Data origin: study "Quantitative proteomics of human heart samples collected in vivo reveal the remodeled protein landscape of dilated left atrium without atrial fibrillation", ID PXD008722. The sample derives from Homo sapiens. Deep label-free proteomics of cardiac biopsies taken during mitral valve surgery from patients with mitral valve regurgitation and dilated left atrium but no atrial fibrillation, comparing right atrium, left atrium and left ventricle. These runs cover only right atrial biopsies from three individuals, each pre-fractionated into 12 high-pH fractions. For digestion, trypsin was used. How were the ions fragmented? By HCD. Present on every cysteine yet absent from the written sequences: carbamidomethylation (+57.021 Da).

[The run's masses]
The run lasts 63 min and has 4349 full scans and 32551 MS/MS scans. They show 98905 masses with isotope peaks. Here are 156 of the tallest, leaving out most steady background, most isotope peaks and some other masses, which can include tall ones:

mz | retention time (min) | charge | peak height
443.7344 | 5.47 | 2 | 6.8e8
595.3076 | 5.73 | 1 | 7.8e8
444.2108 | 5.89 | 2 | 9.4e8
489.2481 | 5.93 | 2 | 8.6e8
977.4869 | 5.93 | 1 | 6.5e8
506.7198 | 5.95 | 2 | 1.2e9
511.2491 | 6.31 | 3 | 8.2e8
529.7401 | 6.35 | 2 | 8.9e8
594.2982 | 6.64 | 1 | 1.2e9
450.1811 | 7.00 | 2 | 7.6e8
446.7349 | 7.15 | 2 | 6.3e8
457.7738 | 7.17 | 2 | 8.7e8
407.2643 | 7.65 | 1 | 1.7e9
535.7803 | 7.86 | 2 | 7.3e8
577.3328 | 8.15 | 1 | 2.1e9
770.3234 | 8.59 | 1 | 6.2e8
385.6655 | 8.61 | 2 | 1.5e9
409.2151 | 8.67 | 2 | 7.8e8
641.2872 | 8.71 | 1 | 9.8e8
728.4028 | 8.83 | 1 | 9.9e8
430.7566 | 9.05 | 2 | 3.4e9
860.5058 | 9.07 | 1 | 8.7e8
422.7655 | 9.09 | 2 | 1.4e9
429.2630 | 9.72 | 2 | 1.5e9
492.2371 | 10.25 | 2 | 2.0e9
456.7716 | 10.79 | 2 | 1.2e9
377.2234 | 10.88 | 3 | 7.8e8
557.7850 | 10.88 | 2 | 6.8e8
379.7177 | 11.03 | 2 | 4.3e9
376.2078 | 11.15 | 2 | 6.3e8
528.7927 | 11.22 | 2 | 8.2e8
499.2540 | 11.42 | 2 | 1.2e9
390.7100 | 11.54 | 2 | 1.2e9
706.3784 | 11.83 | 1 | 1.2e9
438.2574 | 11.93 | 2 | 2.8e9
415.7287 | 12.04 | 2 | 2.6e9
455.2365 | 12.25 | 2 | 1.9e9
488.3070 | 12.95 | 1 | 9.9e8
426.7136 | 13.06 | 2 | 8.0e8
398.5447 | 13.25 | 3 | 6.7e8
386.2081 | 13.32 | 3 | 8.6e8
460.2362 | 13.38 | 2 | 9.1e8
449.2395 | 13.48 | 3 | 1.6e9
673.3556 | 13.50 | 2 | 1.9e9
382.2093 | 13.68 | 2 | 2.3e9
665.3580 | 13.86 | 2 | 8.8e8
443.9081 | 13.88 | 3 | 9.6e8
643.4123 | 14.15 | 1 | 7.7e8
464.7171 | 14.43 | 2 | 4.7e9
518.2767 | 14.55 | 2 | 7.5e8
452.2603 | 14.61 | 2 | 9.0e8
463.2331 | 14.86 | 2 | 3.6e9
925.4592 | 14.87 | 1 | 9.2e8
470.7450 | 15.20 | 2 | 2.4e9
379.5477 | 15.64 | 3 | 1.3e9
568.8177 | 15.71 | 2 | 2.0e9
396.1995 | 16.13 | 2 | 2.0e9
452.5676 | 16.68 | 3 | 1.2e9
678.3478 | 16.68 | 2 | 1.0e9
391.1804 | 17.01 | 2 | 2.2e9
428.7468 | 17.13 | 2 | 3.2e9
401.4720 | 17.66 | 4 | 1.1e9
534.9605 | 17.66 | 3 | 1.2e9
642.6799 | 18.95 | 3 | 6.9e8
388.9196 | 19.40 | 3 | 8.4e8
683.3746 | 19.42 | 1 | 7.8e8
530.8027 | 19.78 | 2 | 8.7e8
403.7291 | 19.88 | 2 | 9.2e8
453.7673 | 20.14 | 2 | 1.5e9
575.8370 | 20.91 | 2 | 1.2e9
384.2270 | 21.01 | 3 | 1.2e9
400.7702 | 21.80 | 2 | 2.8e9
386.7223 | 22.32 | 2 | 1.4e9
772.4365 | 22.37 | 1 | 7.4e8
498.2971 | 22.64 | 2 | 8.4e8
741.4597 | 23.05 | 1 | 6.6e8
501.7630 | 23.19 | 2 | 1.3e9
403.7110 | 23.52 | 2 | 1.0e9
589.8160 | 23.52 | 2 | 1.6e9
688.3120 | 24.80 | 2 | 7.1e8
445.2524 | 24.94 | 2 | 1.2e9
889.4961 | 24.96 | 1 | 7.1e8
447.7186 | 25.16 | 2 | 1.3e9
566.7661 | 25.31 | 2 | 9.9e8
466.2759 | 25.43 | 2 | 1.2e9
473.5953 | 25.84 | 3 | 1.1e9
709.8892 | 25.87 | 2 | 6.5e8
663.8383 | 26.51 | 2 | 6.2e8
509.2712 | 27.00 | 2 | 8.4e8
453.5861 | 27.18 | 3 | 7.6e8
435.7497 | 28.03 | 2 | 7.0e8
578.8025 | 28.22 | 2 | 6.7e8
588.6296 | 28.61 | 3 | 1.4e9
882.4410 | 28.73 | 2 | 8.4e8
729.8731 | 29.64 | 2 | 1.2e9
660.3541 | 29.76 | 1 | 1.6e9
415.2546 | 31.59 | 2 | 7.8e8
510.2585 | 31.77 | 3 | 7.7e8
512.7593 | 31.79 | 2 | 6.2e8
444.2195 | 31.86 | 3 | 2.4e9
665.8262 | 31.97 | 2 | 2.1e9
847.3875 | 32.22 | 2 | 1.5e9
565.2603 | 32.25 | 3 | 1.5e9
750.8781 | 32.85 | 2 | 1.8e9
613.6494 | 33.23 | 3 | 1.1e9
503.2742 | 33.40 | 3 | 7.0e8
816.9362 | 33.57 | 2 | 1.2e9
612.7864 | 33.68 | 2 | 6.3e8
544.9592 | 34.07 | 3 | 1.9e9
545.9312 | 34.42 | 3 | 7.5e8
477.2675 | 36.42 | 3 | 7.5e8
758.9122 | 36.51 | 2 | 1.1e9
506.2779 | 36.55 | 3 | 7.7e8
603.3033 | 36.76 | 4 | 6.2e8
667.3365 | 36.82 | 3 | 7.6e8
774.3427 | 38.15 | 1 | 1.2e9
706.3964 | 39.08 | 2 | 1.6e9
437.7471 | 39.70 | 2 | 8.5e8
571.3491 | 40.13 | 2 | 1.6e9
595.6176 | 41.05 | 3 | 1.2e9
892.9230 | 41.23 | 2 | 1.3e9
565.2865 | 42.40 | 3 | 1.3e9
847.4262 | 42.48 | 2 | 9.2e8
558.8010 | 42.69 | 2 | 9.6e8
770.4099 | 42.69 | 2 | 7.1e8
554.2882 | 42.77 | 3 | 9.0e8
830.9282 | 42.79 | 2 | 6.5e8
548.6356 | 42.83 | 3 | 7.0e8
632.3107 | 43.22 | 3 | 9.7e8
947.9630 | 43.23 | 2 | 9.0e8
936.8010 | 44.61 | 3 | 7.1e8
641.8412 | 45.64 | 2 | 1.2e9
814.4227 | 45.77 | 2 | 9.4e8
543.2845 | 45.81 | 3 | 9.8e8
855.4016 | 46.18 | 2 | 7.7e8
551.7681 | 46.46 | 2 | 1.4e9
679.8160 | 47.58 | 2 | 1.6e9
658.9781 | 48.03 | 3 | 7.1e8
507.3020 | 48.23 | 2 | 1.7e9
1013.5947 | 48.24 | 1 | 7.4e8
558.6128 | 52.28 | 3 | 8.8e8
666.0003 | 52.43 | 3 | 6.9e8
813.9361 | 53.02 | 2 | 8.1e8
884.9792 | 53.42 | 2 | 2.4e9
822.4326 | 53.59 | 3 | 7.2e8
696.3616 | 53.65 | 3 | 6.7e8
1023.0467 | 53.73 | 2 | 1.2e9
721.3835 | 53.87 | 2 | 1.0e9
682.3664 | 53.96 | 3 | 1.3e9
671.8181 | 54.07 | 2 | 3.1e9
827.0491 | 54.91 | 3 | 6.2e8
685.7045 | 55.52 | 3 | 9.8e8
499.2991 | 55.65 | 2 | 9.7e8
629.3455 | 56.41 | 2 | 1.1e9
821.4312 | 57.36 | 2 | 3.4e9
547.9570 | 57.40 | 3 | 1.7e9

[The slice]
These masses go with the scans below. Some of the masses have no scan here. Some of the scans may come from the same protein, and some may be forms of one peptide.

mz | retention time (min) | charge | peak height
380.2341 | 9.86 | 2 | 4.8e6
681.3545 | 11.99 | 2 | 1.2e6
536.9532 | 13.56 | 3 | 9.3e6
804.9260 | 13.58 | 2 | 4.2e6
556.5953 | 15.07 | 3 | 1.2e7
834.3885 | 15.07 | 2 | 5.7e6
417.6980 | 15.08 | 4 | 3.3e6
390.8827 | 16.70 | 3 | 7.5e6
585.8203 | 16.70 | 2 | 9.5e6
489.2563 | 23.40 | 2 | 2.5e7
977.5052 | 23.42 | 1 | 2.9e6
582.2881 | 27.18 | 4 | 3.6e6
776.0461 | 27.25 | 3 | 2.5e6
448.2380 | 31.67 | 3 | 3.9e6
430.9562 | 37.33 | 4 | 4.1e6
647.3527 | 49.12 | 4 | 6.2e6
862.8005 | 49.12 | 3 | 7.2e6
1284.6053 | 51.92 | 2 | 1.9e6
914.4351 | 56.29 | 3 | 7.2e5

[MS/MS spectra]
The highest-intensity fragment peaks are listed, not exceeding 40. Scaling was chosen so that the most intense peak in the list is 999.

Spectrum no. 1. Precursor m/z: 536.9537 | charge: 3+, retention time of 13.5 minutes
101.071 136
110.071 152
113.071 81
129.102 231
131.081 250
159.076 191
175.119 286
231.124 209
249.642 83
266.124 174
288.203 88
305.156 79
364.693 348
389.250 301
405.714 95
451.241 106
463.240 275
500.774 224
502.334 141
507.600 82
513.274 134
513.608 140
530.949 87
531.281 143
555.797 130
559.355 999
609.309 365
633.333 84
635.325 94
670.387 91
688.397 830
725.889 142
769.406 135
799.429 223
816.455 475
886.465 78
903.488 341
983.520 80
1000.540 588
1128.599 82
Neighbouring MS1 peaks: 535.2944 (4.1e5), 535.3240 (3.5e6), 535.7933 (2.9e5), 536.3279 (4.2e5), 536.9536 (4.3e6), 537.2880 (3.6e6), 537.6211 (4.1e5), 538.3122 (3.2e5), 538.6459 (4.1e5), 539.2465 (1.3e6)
Possible identities:
1) ASGKHQPSQEGLTLR - near certain, 99%
Identified fragments:
101.071 136 Q immonium
110.071 152 H immonium
113.071 81 ?
129.102 231 ?
131.081 250 a2
159.076 191 b2
175.119 286 y1
231.124 209 ?
249.642 83 ?
266.124 174 internal-HQ
288.203 88 y2
305.156 79 b6^2
364.693 348 ?
389.250 301 y3
405.714 95 ?
451.241 106 internal-GKHQ
463.240 275 b5-H2O
500.774 224 y9^2
502.334 141 y4
507.600 82 ?
513.274 134 y14^3
513.608 140 y14^3+i
530.949 87 parent-H2O^3
531.281 143 parent-NH3^3
555.797 130 y10-H2O^2
559.355 999 y5
609.309 365 b6
633.333 84 y11^2
635.325 94 ?
670.387 91 y6-H2O
688.397 830 y6
725.889 142 y13^2
769.406 135 y14^2
799.429 223 y7-NH3
816.455 475 y7
886.465 78 y8-NH3
903.488 341 y8
983.520 80 y9-NH3
1000.540 588 y9
1128.599 82 y10

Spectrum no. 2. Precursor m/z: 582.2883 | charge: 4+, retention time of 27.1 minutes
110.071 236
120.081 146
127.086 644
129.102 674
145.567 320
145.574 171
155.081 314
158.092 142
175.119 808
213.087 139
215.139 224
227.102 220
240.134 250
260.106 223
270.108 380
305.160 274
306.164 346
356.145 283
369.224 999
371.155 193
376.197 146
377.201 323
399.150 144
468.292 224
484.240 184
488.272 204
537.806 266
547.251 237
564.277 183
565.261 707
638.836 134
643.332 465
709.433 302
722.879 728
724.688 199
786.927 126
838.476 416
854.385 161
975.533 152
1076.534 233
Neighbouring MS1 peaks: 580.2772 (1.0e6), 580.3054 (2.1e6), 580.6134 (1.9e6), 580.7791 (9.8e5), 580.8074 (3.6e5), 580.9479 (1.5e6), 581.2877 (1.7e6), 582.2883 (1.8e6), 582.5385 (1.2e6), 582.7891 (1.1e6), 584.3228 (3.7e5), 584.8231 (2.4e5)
Possible identities:
1) GPDEPEEKPASDVHEQLVPPR - near certain, 99%
Identified fragments:
110.071 236 H immonium
120.081 146 ?
127.086 644 a2
129.102 674 ?
145.567 320 ?
145.574 171 ?
155.081 314 b2
158.092 142 y1-NH3
175.119 808 y1
213.087 139 internal-PD
215.139 224 ?
227.102 220 internal-EP
240.134 250 ?
260.106 223 ?
270.108 380 b3
305.160 274 ?
306.164 346 ?
356.145 283 internal-EPE
369.224 999 y3
371.155 193 a4
376.197 146 ?
377.201 323 ?
399.150 144 b4
468.292 224 y4
484.240 184 internal-PEEK
488.272 204 y8^2
537.806 266 y9^2
547.251 237 ?
564.277 183 ?
565.261 707 ?
638.836 134 y11^2
643.332 465 y17^3
709.433 302 y6
722.879 728 y13^2
724.688 199 y19^3
786.927 126 y14^2
838.476 416 y7
854.385 161 ?
975.533 152 y8
1076.534 233 ?

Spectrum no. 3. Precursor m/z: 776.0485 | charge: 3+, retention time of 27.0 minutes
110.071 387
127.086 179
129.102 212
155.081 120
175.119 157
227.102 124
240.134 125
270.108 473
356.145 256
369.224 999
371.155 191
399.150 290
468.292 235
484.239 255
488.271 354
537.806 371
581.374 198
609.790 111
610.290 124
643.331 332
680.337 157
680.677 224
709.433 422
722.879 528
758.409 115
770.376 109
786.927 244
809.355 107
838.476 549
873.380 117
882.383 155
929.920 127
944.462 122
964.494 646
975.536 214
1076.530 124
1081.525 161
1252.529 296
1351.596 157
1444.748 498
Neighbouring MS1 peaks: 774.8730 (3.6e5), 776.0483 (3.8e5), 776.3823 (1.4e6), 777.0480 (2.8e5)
The same neutral mass as scan 2, in a different charge state and at about the same time. Recurring here: that scan's y4, y6, y7, y8, y8^2, y9^2, y13^2 and y14^2.
Possible identities:
1) GPDEPEEKPASDVHEQLVPPR - near certain, 99%
Identified fragments:
110.071 387 H immonium
127.086 179 a2
129.102 212 ?
155.081 120 b2
175.119 157 y1
227.102 124 internal-EP
240.134 125 ?
270.108 473 b3
356.145 256 internal-EPE
369.224 999 y3
371.155 191 a4
399.150 290 b4
468.292 235 y4
484.239 255 internal-PEEK
488.271 354 y8^2
537.806 371 y9^2
581.374 198 y5
609.790 111 ?
610.290 124 ?
643.331 332 ?
680.337 157 ?
680.677 224 ?
709.433 422 y6
722.879 528 y13^2
758.409 115 ?
770.376 109 parent-NH3^3
786.927 244 y14^2
809.355 107 b15^2
838.476 549 y7
873.380 117 b16^2
882.383 155 b8
929.920 127 b17^2
944.462 122 ?
964.494 646 y17^2
975.536 214 y8
1076.530 124 ?
1081.525 161 ?
1252.529 296 b12
1351.596 157 b13
1444.748 498 y13

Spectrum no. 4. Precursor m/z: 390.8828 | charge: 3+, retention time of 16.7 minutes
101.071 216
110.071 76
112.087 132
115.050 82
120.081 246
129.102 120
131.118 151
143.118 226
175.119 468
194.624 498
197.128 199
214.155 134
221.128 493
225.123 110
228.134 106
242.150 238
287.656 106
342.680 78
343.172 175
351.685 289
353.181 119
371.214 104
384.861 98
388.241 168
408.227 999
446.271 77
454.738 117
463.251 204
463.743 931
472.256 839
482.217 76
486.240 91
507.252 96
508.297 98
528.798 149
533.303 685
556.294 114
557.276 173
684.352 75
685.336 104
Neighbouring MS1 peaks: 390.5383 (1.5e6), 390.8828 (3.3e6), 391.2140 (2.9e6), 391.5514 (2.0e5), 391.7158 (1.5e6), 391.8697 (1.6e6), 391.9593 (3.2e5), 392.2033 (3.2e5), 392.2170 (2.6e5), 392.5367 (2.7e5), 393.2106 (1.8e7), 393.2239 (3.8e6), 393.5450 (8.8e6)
Possible identities:
1) GGLQLQAN[Deamidated]GRR - near certain, 99%
Identified fragments:
101.071 216 Q immonium
110.071 76 ?
112.087 132 R-NH3 immonium
115.050 82 b2
120.081 246 ?
129.102 120 ?
131.118 151 ?
143.118 226 ?
175.119 468 y1
194.624 498 y3^2
197.128 199 ?
214.155 134 internal-LQ-CO
221.128 493 ?
225.123 110 ?
228.134 106 b3
242.150 238 internal-LQ
287.656 106 y5^2
342.680 78 ?
343.172 175 y6-NH3^2
351.685 289 y6^2
353.181 119 ?
371.214 104 y3-NH3
384.861 98 ?
388.241 168 y3
408.227 999 y7^2
446.271 77 ?
454.738 117 ?
463.251 204 ?
463.743 931 y8-NH3^2
472.256 839 y8^2
482.217 76 ?
486.240 91 y4-NH3
507.252 96 ?
508.297 98 ?
528.798 149 y9^2
533.303 685 ?
556.294 114 ?
557.276 173 y5-NH3
684.352 75 ?
685.336 104 y6-NH3

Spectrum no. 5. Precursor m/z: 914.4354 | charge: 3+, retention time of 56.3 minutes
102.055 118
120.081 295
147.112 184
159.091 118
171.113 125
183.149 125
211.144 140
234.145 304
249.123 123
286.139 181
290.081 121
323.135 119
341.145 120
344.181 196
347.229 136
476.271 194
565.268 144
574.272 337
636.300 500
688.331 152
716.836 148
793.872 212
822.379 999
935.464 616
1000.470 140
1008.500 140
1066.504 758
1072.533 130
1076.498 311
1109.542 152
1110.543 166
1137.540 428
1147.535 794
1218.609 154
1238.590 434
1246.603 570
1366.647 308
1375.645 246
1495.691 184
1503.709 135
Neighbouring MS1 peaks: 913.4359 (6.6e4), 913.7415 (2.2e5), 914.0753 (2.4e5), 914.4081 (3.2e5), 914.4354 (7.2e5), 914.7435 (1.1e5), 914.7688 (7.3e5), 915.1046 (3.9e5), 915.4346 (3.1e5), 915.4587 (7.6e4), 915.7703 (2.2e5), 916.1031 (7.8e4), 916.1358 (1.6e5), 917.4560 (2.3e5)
Possible identities:
1) FTEGLRNEEAVEGATAMLWCELSK - near certain, 99%
Identified fragments:
102.055 118 E immonium
120.081 295 F immonium
147.112 184 y1
159.091 118 W immonium
171.113 125 internal-GL
183.149 125 ?
211.144 140 ?
234.145 304 y2
249.123 123 b2
286.139 181 internal-VEG
290.081 121 internal-CE
323.135 119 ?
341.145 120 ?
344.181 196 ?
347.229 136 y3
476.271 194 y4
565.268 144 b10-H2O^2
574.272 337 b10^2
636.300 500 y5
688.331 152 b12^2
716.836 148 b13^2
793.872 212 b15-H2O^2
822.379 999 y6
935.464 616 y7
1000.470 140 ?
1008.500 140 ?
1066.504 758 y8
1072.533 130 ?
1076.498 311 b9
1109.542 152 ?
1110.543 166 ?
1137.540 428 y9
1147.535 794 b10
1218.609 154 a11
1238.590 434 y10
1246.603 570 b11
1366.647 308 y12
1375.645 246 b12
1495.691 184 y13
1503.709 135 b14

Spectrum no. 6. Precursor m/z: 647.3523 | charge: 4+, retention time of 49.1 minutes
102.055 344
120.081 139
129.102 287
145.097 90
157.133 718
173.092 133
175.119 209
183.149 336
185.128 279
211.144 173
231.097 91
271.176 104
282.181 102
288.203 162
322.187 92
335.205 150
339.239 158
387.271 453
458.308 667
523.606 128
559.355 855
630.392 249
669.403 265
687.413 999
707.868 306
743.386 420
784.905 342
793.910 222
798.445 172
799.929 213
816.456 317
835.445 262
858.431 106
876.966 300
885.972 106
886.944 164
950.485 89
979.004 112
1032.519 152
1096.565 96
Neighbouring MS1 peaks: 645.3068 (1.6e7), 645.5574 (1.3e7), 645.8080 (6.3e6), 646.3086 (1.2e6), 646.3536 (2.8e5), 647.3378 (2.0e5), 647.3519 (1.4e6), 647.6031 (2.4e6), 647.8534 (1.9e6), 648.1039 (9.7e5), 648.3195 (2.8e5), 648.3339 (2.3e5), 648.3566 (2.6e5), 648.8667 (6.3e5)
Possible identities:
1) ALPIKFTEGLRNEEATEGATAVLR - near certain, 99%
Identified fragments:
102.055 344 E immonium
120.081 139 F immonium
129.102 287 ?
145.097 90 internal-AT-CO
157.133 718 a2
173.092 133 internal-AT
175.119 209 y1
183.149 336 internal-LP-CO
185.128 279 b2
211.144 173 internal-LP
231.097 91 internal-TE
271.176 104 y2-NH3
282.181 102 b3
288.203 162 y2
322.187 92 ?
335.205 150 y7-H2O^2
339.239 158 internal-PIK
387.271 453 y3
458.308 667 y4
523.606 128 ?
559.355 855 y5
630.392 249 y6
669.403 265 y7-H2O
687.413 999 y7
707.868 306 ?
743.386 420 ?
784.905 342 ?
793.910 222 ?
798.445 172 y8-H2O
799.929 213 b14^2
816.456 317 y8
835.445 262 b15^2
858.431 106 ?
876.966 300 b16-H2O^2
885.972 106 b16^2
886.944 164 ?
950.485 89 b17^2
979.004 112 b18^2
1032.519 152 y19^2
1096.565 96 y20^2

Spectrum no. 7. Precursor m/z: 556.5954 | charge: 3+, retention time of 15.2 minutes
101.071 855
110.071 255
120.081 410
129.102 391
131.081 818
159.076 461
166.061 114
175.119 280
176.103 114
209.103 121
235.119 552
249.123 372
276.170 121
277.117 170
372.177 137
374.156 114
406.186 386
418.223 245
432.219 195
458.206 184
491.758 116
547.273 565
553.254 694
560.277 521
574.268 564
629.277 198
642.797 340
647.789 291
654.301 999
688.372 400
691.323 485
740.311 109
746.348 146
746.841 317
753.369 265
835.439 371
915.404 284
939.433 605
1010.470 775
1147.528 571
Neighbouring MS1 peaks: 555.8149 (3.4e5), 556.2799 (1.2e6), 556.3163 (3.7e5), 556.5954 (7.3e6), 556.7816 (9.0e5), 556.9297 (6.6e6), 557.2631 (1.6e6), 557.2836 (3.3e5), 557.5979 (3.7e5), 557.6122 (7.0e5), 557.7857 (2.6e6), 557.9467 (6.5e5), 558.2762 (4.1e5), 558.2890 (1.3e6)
Possible identities:
1) SAQPHHAGEVTFACR - near certain, 99%
Identified fragments:
101.071 855 Q immonium
110.071 255 H immonium
120.081 410 F immonium
129.102 391 ?
131.081 818 a2
159.076 461 b2
166.061 114 ?
175.119 280 y1
176.103 114 ?
209.103 121 internal-HA
235.119 552 internal-PH
249.123 372 internal-TF
276.170 121 ?
277.117 170 ?
372.177 137 internal-PHH
374.156 114 ?
406.186 386 y3
418.223 245 ?
432.219 195 ?
458.206 184 b9^2
491.758 116 ?
547.273 565 ?
553.254 694 y4
560.277 521 ?
574.268 564 y10^2
629.277 198 internal-PHHAGE
642.797 340 y11^2
647.789 291 ?
654.301 999 y5
688.372 400 ?
691.323 485 y12^2
740.311 109 ?
746.348 146 y13-H2O^2
746.841 317 y13-NH3^2
753.369 265 y6
835.439 371 ?
915.404 284 b9
939.433 605 y8
1010.470 775 y9
1147.528 571 y10

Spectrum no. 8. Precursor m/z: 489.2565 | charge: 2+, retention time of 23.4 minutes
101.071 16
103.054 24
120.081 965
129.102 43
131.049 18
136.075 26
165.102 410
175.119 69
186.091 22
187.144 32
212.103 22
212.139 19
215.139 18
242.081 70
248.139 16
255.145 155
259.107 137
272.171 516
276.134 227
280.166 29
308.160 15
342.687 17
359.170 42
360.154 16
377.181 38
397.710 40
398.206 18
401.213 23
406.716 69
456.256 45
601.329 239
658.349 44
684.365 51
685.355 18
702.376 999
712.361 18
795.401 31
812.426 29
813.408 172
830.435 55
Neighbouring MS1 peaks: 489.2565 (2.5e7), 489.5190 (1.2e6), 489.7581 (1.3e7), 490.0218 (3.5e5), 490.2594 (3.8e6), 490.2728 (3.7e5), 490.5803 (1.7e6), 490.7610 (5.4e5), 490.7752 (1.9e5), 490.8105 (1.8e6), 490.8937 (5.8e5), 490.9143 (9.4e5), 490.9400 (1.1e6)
Possible identities:
1) FQTLSEPR - near certain, 99%
Identified fragments:
101.071 16 Q immonium
103.054 24 ?
120.081 965 F immonium
129.102 43 ?
131.049 18 ?
136.075 26 ?
165.102 410 ?
175.119 69 y1
186.091 22 ?
187.144 32 internal-TL-CO
212.103 22 ?
212.139 19 ?
215.139 18 internal-TL
242.081 70 ?
248.139 16 a2
255.145 155 y2-NH3
259.107 137 b2-NH3
272.171 516 y2
276.134 227 b2
280.166 29 ?
308.160 15 ?
342.687 17 y6-H2O^2
359.170 42 b3-H2O
360.154 16 b3-NH3
377.181 38 b3
397.710 40 ?
398.206 18 ?
401.213 23 y3
406.716 69 y7-H2O^2
456.256 45 ?
601.329 239 y5
658.349 44 ?
684.365 51 y6-H2O
685.355 18 y6-NH3
702.376 999 y6
712.361 18 ?
795.401 31 ?
812.426 29 y7-H2O
813.408 172 y7-NH3
830.435 55 y7

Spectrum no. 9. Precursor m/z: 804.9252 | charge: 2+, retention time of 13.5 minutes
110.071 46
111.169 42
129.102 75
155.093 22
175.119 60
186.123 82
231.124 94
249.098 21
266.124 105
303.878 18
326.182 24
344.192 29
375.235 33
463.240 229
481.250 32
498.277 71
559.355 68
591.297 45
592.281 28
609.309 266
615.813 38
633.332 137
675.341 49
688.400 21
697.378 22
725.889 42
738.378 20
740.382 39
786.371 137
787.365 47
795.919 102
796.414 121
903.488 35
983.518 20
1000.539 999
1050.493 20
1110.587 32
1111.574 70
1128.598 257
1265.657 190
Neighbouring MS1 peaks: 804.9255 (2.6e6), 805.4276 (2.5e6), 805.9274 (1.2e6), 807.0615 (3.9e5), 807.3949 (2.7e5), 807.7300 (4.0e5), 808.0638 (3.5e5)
Same neutral mass as scan 1, in a different charge state and at about the same time. The peaks in common include that scan's y1, y5, y6, y8, y9, y10, y11^2 and y13^2.
Possible identities:
1) ASGKHQPSQEGLTLR - near certain, 99%
Identified fragments:
110.071 46 H immonium
111.169 42 ?
129.102 75 ?
155.093 22 ?
175.119 60 y1
186.123 82 internal-GK
231.124 94 ?
249.098 21 ?
266.124 105 internal-HQ
303.878 18 ?
326.182 24 b4-H2O
344.192 29 b4
375.235 33 ?
463.240 229 b5-H2O
481.250 32 b5
498.277 71 ?
559.355 68 y5
591.297 45 b6-H2O
592.281 28 b6-NH3
609.309 266 b6
615.813 38 ?
633.332 137 y11^2
675.341 49 ?
688.400 21 y6
697.378 22 y12^2
725.889 42 y13^2
738.378 20 ?
740.382 39 ?
786.371 137 ?
787.365 47 ?
795.919 102 parent-H2O^2
796.414 121 parent-NH3^2
903.488 35 y8
983.518 20 y9-NH3
1000.539 999 y9
1050.493 20 b10
1110.587 32 y10-H2O
1111.574 70 y10-NH3
1128.598 257 y10
1265.657 190 y11

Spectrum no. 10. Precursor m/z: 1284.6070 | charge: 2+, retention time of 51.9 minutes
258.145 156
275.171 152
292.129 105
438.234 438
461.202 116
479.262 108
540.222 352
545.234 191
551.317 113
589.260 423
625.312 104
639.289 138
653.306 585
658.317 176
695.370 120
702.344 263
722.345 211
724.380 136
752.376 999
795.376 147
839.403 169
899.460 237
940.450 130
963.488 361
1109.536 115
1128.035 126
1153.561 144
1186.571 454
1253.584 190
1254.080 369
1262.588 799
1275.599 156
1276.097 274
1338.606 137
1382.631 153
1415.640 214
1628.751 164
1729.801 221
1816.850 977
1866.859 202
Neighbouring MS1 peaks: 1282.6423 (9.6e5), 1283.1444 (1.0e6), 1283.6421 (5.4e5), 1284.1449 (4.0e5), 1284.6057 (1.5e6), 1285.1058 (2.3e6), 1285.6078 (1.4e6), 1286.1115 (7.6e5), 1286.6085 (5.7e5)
Possible identities:
1) LCHELVPGPECVVDGLAPGETYR - toss-up, 60%
2) other - toss-up, 40%
Identified fragments:
258.145 156 ?
275.171 152 ?
292.129 105 ?
438.234 438 ?
461.202 116 ?
479.262 108 internal-HELV
540.222 352 b4
545.234 191 ?
551.317 113 ?
589.260 423 ?
625.312 104 a5
639.289 138 ?
653.306 585 b5
658.317 176 ?
695.370 120 ?
702.344 263 ?
722.345 211 y6
724.380 136 a6
752.376 999 b6
795.376 147 ?
839.403 169 ?
899.460 237 ?
940.450 130 ?
963.488 361 y9
1109.536 115 ?
1128.035 126 ?
1153.561 144 ?
1186.571 454 ?
1253.584 190 ?
1254.080 369 ?
1262.588 799 ?
1275.599 156 parent-H2O^2
1276.097 274 parent-NH3^2
1338.606 137 ?
1382.631 153 ?
1415.640 214 ?
1628.751 164 ?
1729.801 221 ?
1816.850 977 y17
1866.859 202 ?

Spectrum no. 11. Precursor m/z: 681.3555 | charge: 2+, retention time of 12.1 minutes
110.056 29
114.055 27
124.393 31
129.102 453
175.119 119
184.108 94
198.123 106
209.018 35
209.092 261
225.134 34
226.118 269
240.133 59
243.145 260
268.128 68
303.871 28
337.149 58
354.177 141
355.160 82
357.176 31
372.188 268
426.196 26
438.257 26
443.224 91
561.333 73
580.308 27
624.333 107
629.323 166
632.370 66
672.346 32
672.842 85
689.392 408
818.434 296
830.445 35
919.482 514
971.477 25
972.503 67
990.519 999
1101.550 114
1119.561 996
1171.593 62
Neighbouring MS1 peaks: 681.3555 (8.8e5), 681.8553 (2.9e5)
Possible identities:
1) NKEATEGATATLR - near certain, 99%
Identified fragments:
110.056 29 ?
114.055 27 ?
124.393 31 ?
129.102 453 ?
175.119 119 y1
184.108 94 ?
198.123 106 ?
209.018 35 ?
209.092 261 ?
225.134 34 b2-H2O
226.118 269 b2-NH3
240.133 59 ?
243.145 260 b2
268.128 68 ?
303.871 28 ?
337.149 58 ?
354.177 141 b3-H2O
355.160 82 b3-NH3
357.176 31 ?
372.188 268 b3
426.196 26 b4-NH3
438.257 26 ?
443.224 91 b4
561.333 73 y5
580.308 27 ?
624.333 107 y12^2
629.323 166 ?
632.370 66 y6
672.346 32 parent-H2O^2
672.842 85 parent-NH3^2
689.392 408 y7
818.434 296 y8
830.445 35 ?
919.482 514 y9
971.477 25 ?
972.503 67 y10-H2O
990.519 999 y10
1101.550 114 y11-H2O
1119.561 996 y11
1171.593 62 ?

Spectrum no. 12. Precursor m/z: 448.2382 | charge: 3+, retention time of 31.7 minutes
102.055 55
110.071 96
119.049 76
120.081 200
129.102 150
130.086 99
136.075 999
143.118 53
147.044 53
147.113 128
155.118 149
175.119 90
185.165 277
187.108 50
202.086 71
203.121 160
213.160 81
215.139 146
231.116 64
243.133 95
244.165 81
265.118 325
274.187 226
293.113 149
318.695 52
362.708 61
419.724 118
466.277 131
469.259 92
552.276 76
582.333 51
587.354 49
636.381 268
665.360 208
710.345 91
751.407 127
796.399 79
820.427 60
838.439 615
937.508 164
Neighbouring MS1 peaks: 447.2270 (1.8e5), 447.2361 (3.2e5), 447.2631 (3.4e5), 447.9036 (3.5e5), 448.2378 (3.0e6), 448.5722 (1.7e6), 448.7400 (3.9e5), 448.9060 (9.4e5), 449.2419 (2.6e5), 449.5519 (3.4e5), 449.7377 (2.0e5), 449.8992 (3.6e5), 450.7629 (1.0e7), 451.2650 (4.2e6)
Possible identities:
1) YELVSDGLYRK - near certain, 99%
Identified fragments:
102.055 55 E immonium
110.071 96 ?
119.049 76 ?
120.081 200 ?
129.102 150 y1-H2O
130.086 99 y1-NH3
136.075 999 Y immonium
143.118 53 ?
147.044 53 ?
147.113 128 y1
155.118 149 ?
175.119 90 ?
185.165 277 internal-LV-CO
187.108 50 internal-VS
202.086 71 ?
203.121 160 ?
213.160 81 internal-LV
215.139 146 internal-EL-CO
231.116 64 ?
243.133 95 internal-EL
244.165 81 ?
265.118 325 a2
274.187 226 ?
293.113 149 b2
318.695 52 y5^2
362.708 61 ?
419.724 118 y7^2
466.277 131 y3
469.259 92 y8^2
552.276 76 ?
582.333 51 ?
587.354 49 ?
636.381 268 y5
665.360 208 ?
710.345 91 ?
751.407 127 y6
796.399 79 ?
820.427 60 y7-H2O
838.439 615 y7
937.508 164 y8

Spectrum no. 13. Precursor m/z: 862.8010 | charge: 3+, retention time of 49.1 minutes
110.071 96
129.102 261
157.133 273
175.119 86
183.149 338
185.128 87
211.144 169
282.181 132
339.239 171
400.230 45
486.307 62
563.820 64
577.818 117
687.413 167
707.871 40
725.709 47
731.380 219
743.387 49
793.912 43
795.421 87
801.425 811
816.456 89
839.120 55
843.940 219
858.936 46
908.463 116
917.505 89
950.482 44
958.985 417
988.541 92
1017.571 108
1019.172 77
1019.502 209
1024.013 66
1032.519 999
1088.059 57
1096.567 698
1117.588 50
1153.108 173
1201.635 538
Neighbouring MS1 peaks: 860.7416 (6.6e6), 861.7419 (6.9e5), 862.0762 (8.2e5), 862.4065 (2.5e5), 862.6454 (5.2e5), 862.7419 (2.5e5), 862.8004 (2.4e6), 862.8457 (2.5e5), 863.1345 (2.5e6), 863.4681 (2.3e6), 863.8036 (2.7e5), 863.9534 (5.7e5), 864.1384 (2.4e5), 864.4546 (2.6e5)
The same neutral mass as scan 6, in a different charge state and at about the same time. Recurring here: scan 6's b2, b3, y1, y7, y8, y19^2 and y20^2.
Possible identities:
1) ALPIKFTEGLRNEEATEGATAVLR - near certain, 99%
Identified fragments:
110.071 96 ?
129.102 261 ?
157.133 273 a2
175.119 86 y1
183.149 338 internal-LP-CO
185.128 87 b2
211.144 169 internal-LP
282.181 132 b3
339.239 171 internal-PIK
400.230 45 ?
486.307 62 internal-PIKF
563.820 64 ?
577.818 117 ?
687.413 167 y7
707.871 40 ?
725.709 47 ?
731.380 219 ?
743.387 49 ?
793.912 43 ?
795.421 87 ?
801.425 811 y22^3
816.456 89 y8
839.120 55 y23^3
843.940 219 y16^2
858.936 46 ?
908.463 116 y17^2
917.505 89 y9
950.482 44 ?
958.985 417 y18^2
988.541 92 y10
1017.571 108 ?
1019.172 77 ?
1019.502 209 ?
1024.013 66 y19-NH3^2
1032.519 999 y19^2
1088.059 57 y20-NH3^2
1096.567 698 y20^2
1117.588 50 y11
1153.108 173 y21^2
1201.635 538 y22^2

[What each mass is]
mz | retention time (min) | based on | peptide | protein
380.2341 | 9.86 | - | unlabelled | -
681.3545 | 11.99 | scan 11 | NKEATEGATATLR | OBSCN
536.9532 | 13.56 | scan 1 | ASGKHQPSQEGLTLR | OBSCN
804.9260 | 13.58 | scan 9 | ASGKHQPSQEGLTLR | OBSCN
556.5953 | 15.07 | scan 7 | SAQPHHAGEVTFACR | OBSCN
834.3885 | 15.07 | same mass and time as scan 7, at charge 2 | SAQPHHAGEVTFACR | OBSCN
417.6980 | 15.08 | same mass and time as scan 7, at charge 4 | SAQPHHAGEVTFACR | OBSCN
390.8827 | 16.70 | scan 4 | GGLQLQAN[Deamidated]GRR | OBSCN
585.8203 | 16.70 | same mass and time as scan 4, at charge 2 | GGLQLQAN[Deamidated]GRR | OBSCN
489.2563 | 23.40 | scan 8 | FQTLSEPR | OBSCN
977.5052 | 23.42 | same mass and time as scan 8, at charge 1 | FQTLSEPR | OBSCN
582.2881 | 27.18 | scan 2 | GPDEPEEKPASDVHEQLVPPR | OBSCN
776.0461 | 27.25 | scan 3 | GPDEPEEKPASDVHEQLVPPR | OBSCN
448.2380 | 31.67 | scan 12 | YELVSDGLYRK | OBSCN
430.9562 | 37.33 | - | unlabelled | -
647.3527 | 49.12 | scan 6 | ALPIKFTEGLRNEEATEGATAVLR | OBSCN
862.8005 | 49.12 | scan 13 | ALPIKFTEGLRNEEATEGATAVLR | OBSCN
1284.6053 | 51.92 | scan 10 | LCHELVPGPECVVDGLAPGETYR (uncertain) | OBSCN, if the peptide is right
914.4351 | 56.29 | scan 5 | FTEGLRNEEAVEGATAMLWCELSK | OBSCN

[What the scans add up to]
- Scans 1, 2, 3, 4, 5, 6, 7, 8, 9, 11, 12 and 13: 9 peptides of Obscurin (OBSCN, Q5VST9). These scans cover residues 2335-2345, 2957-2971, 3282-3294, 3452-3475, 3623-3646, 3925-3935, 4495-4509, 5352-5372 and 6154-6161 of its 7968 residues. Scan 10 may belong here too.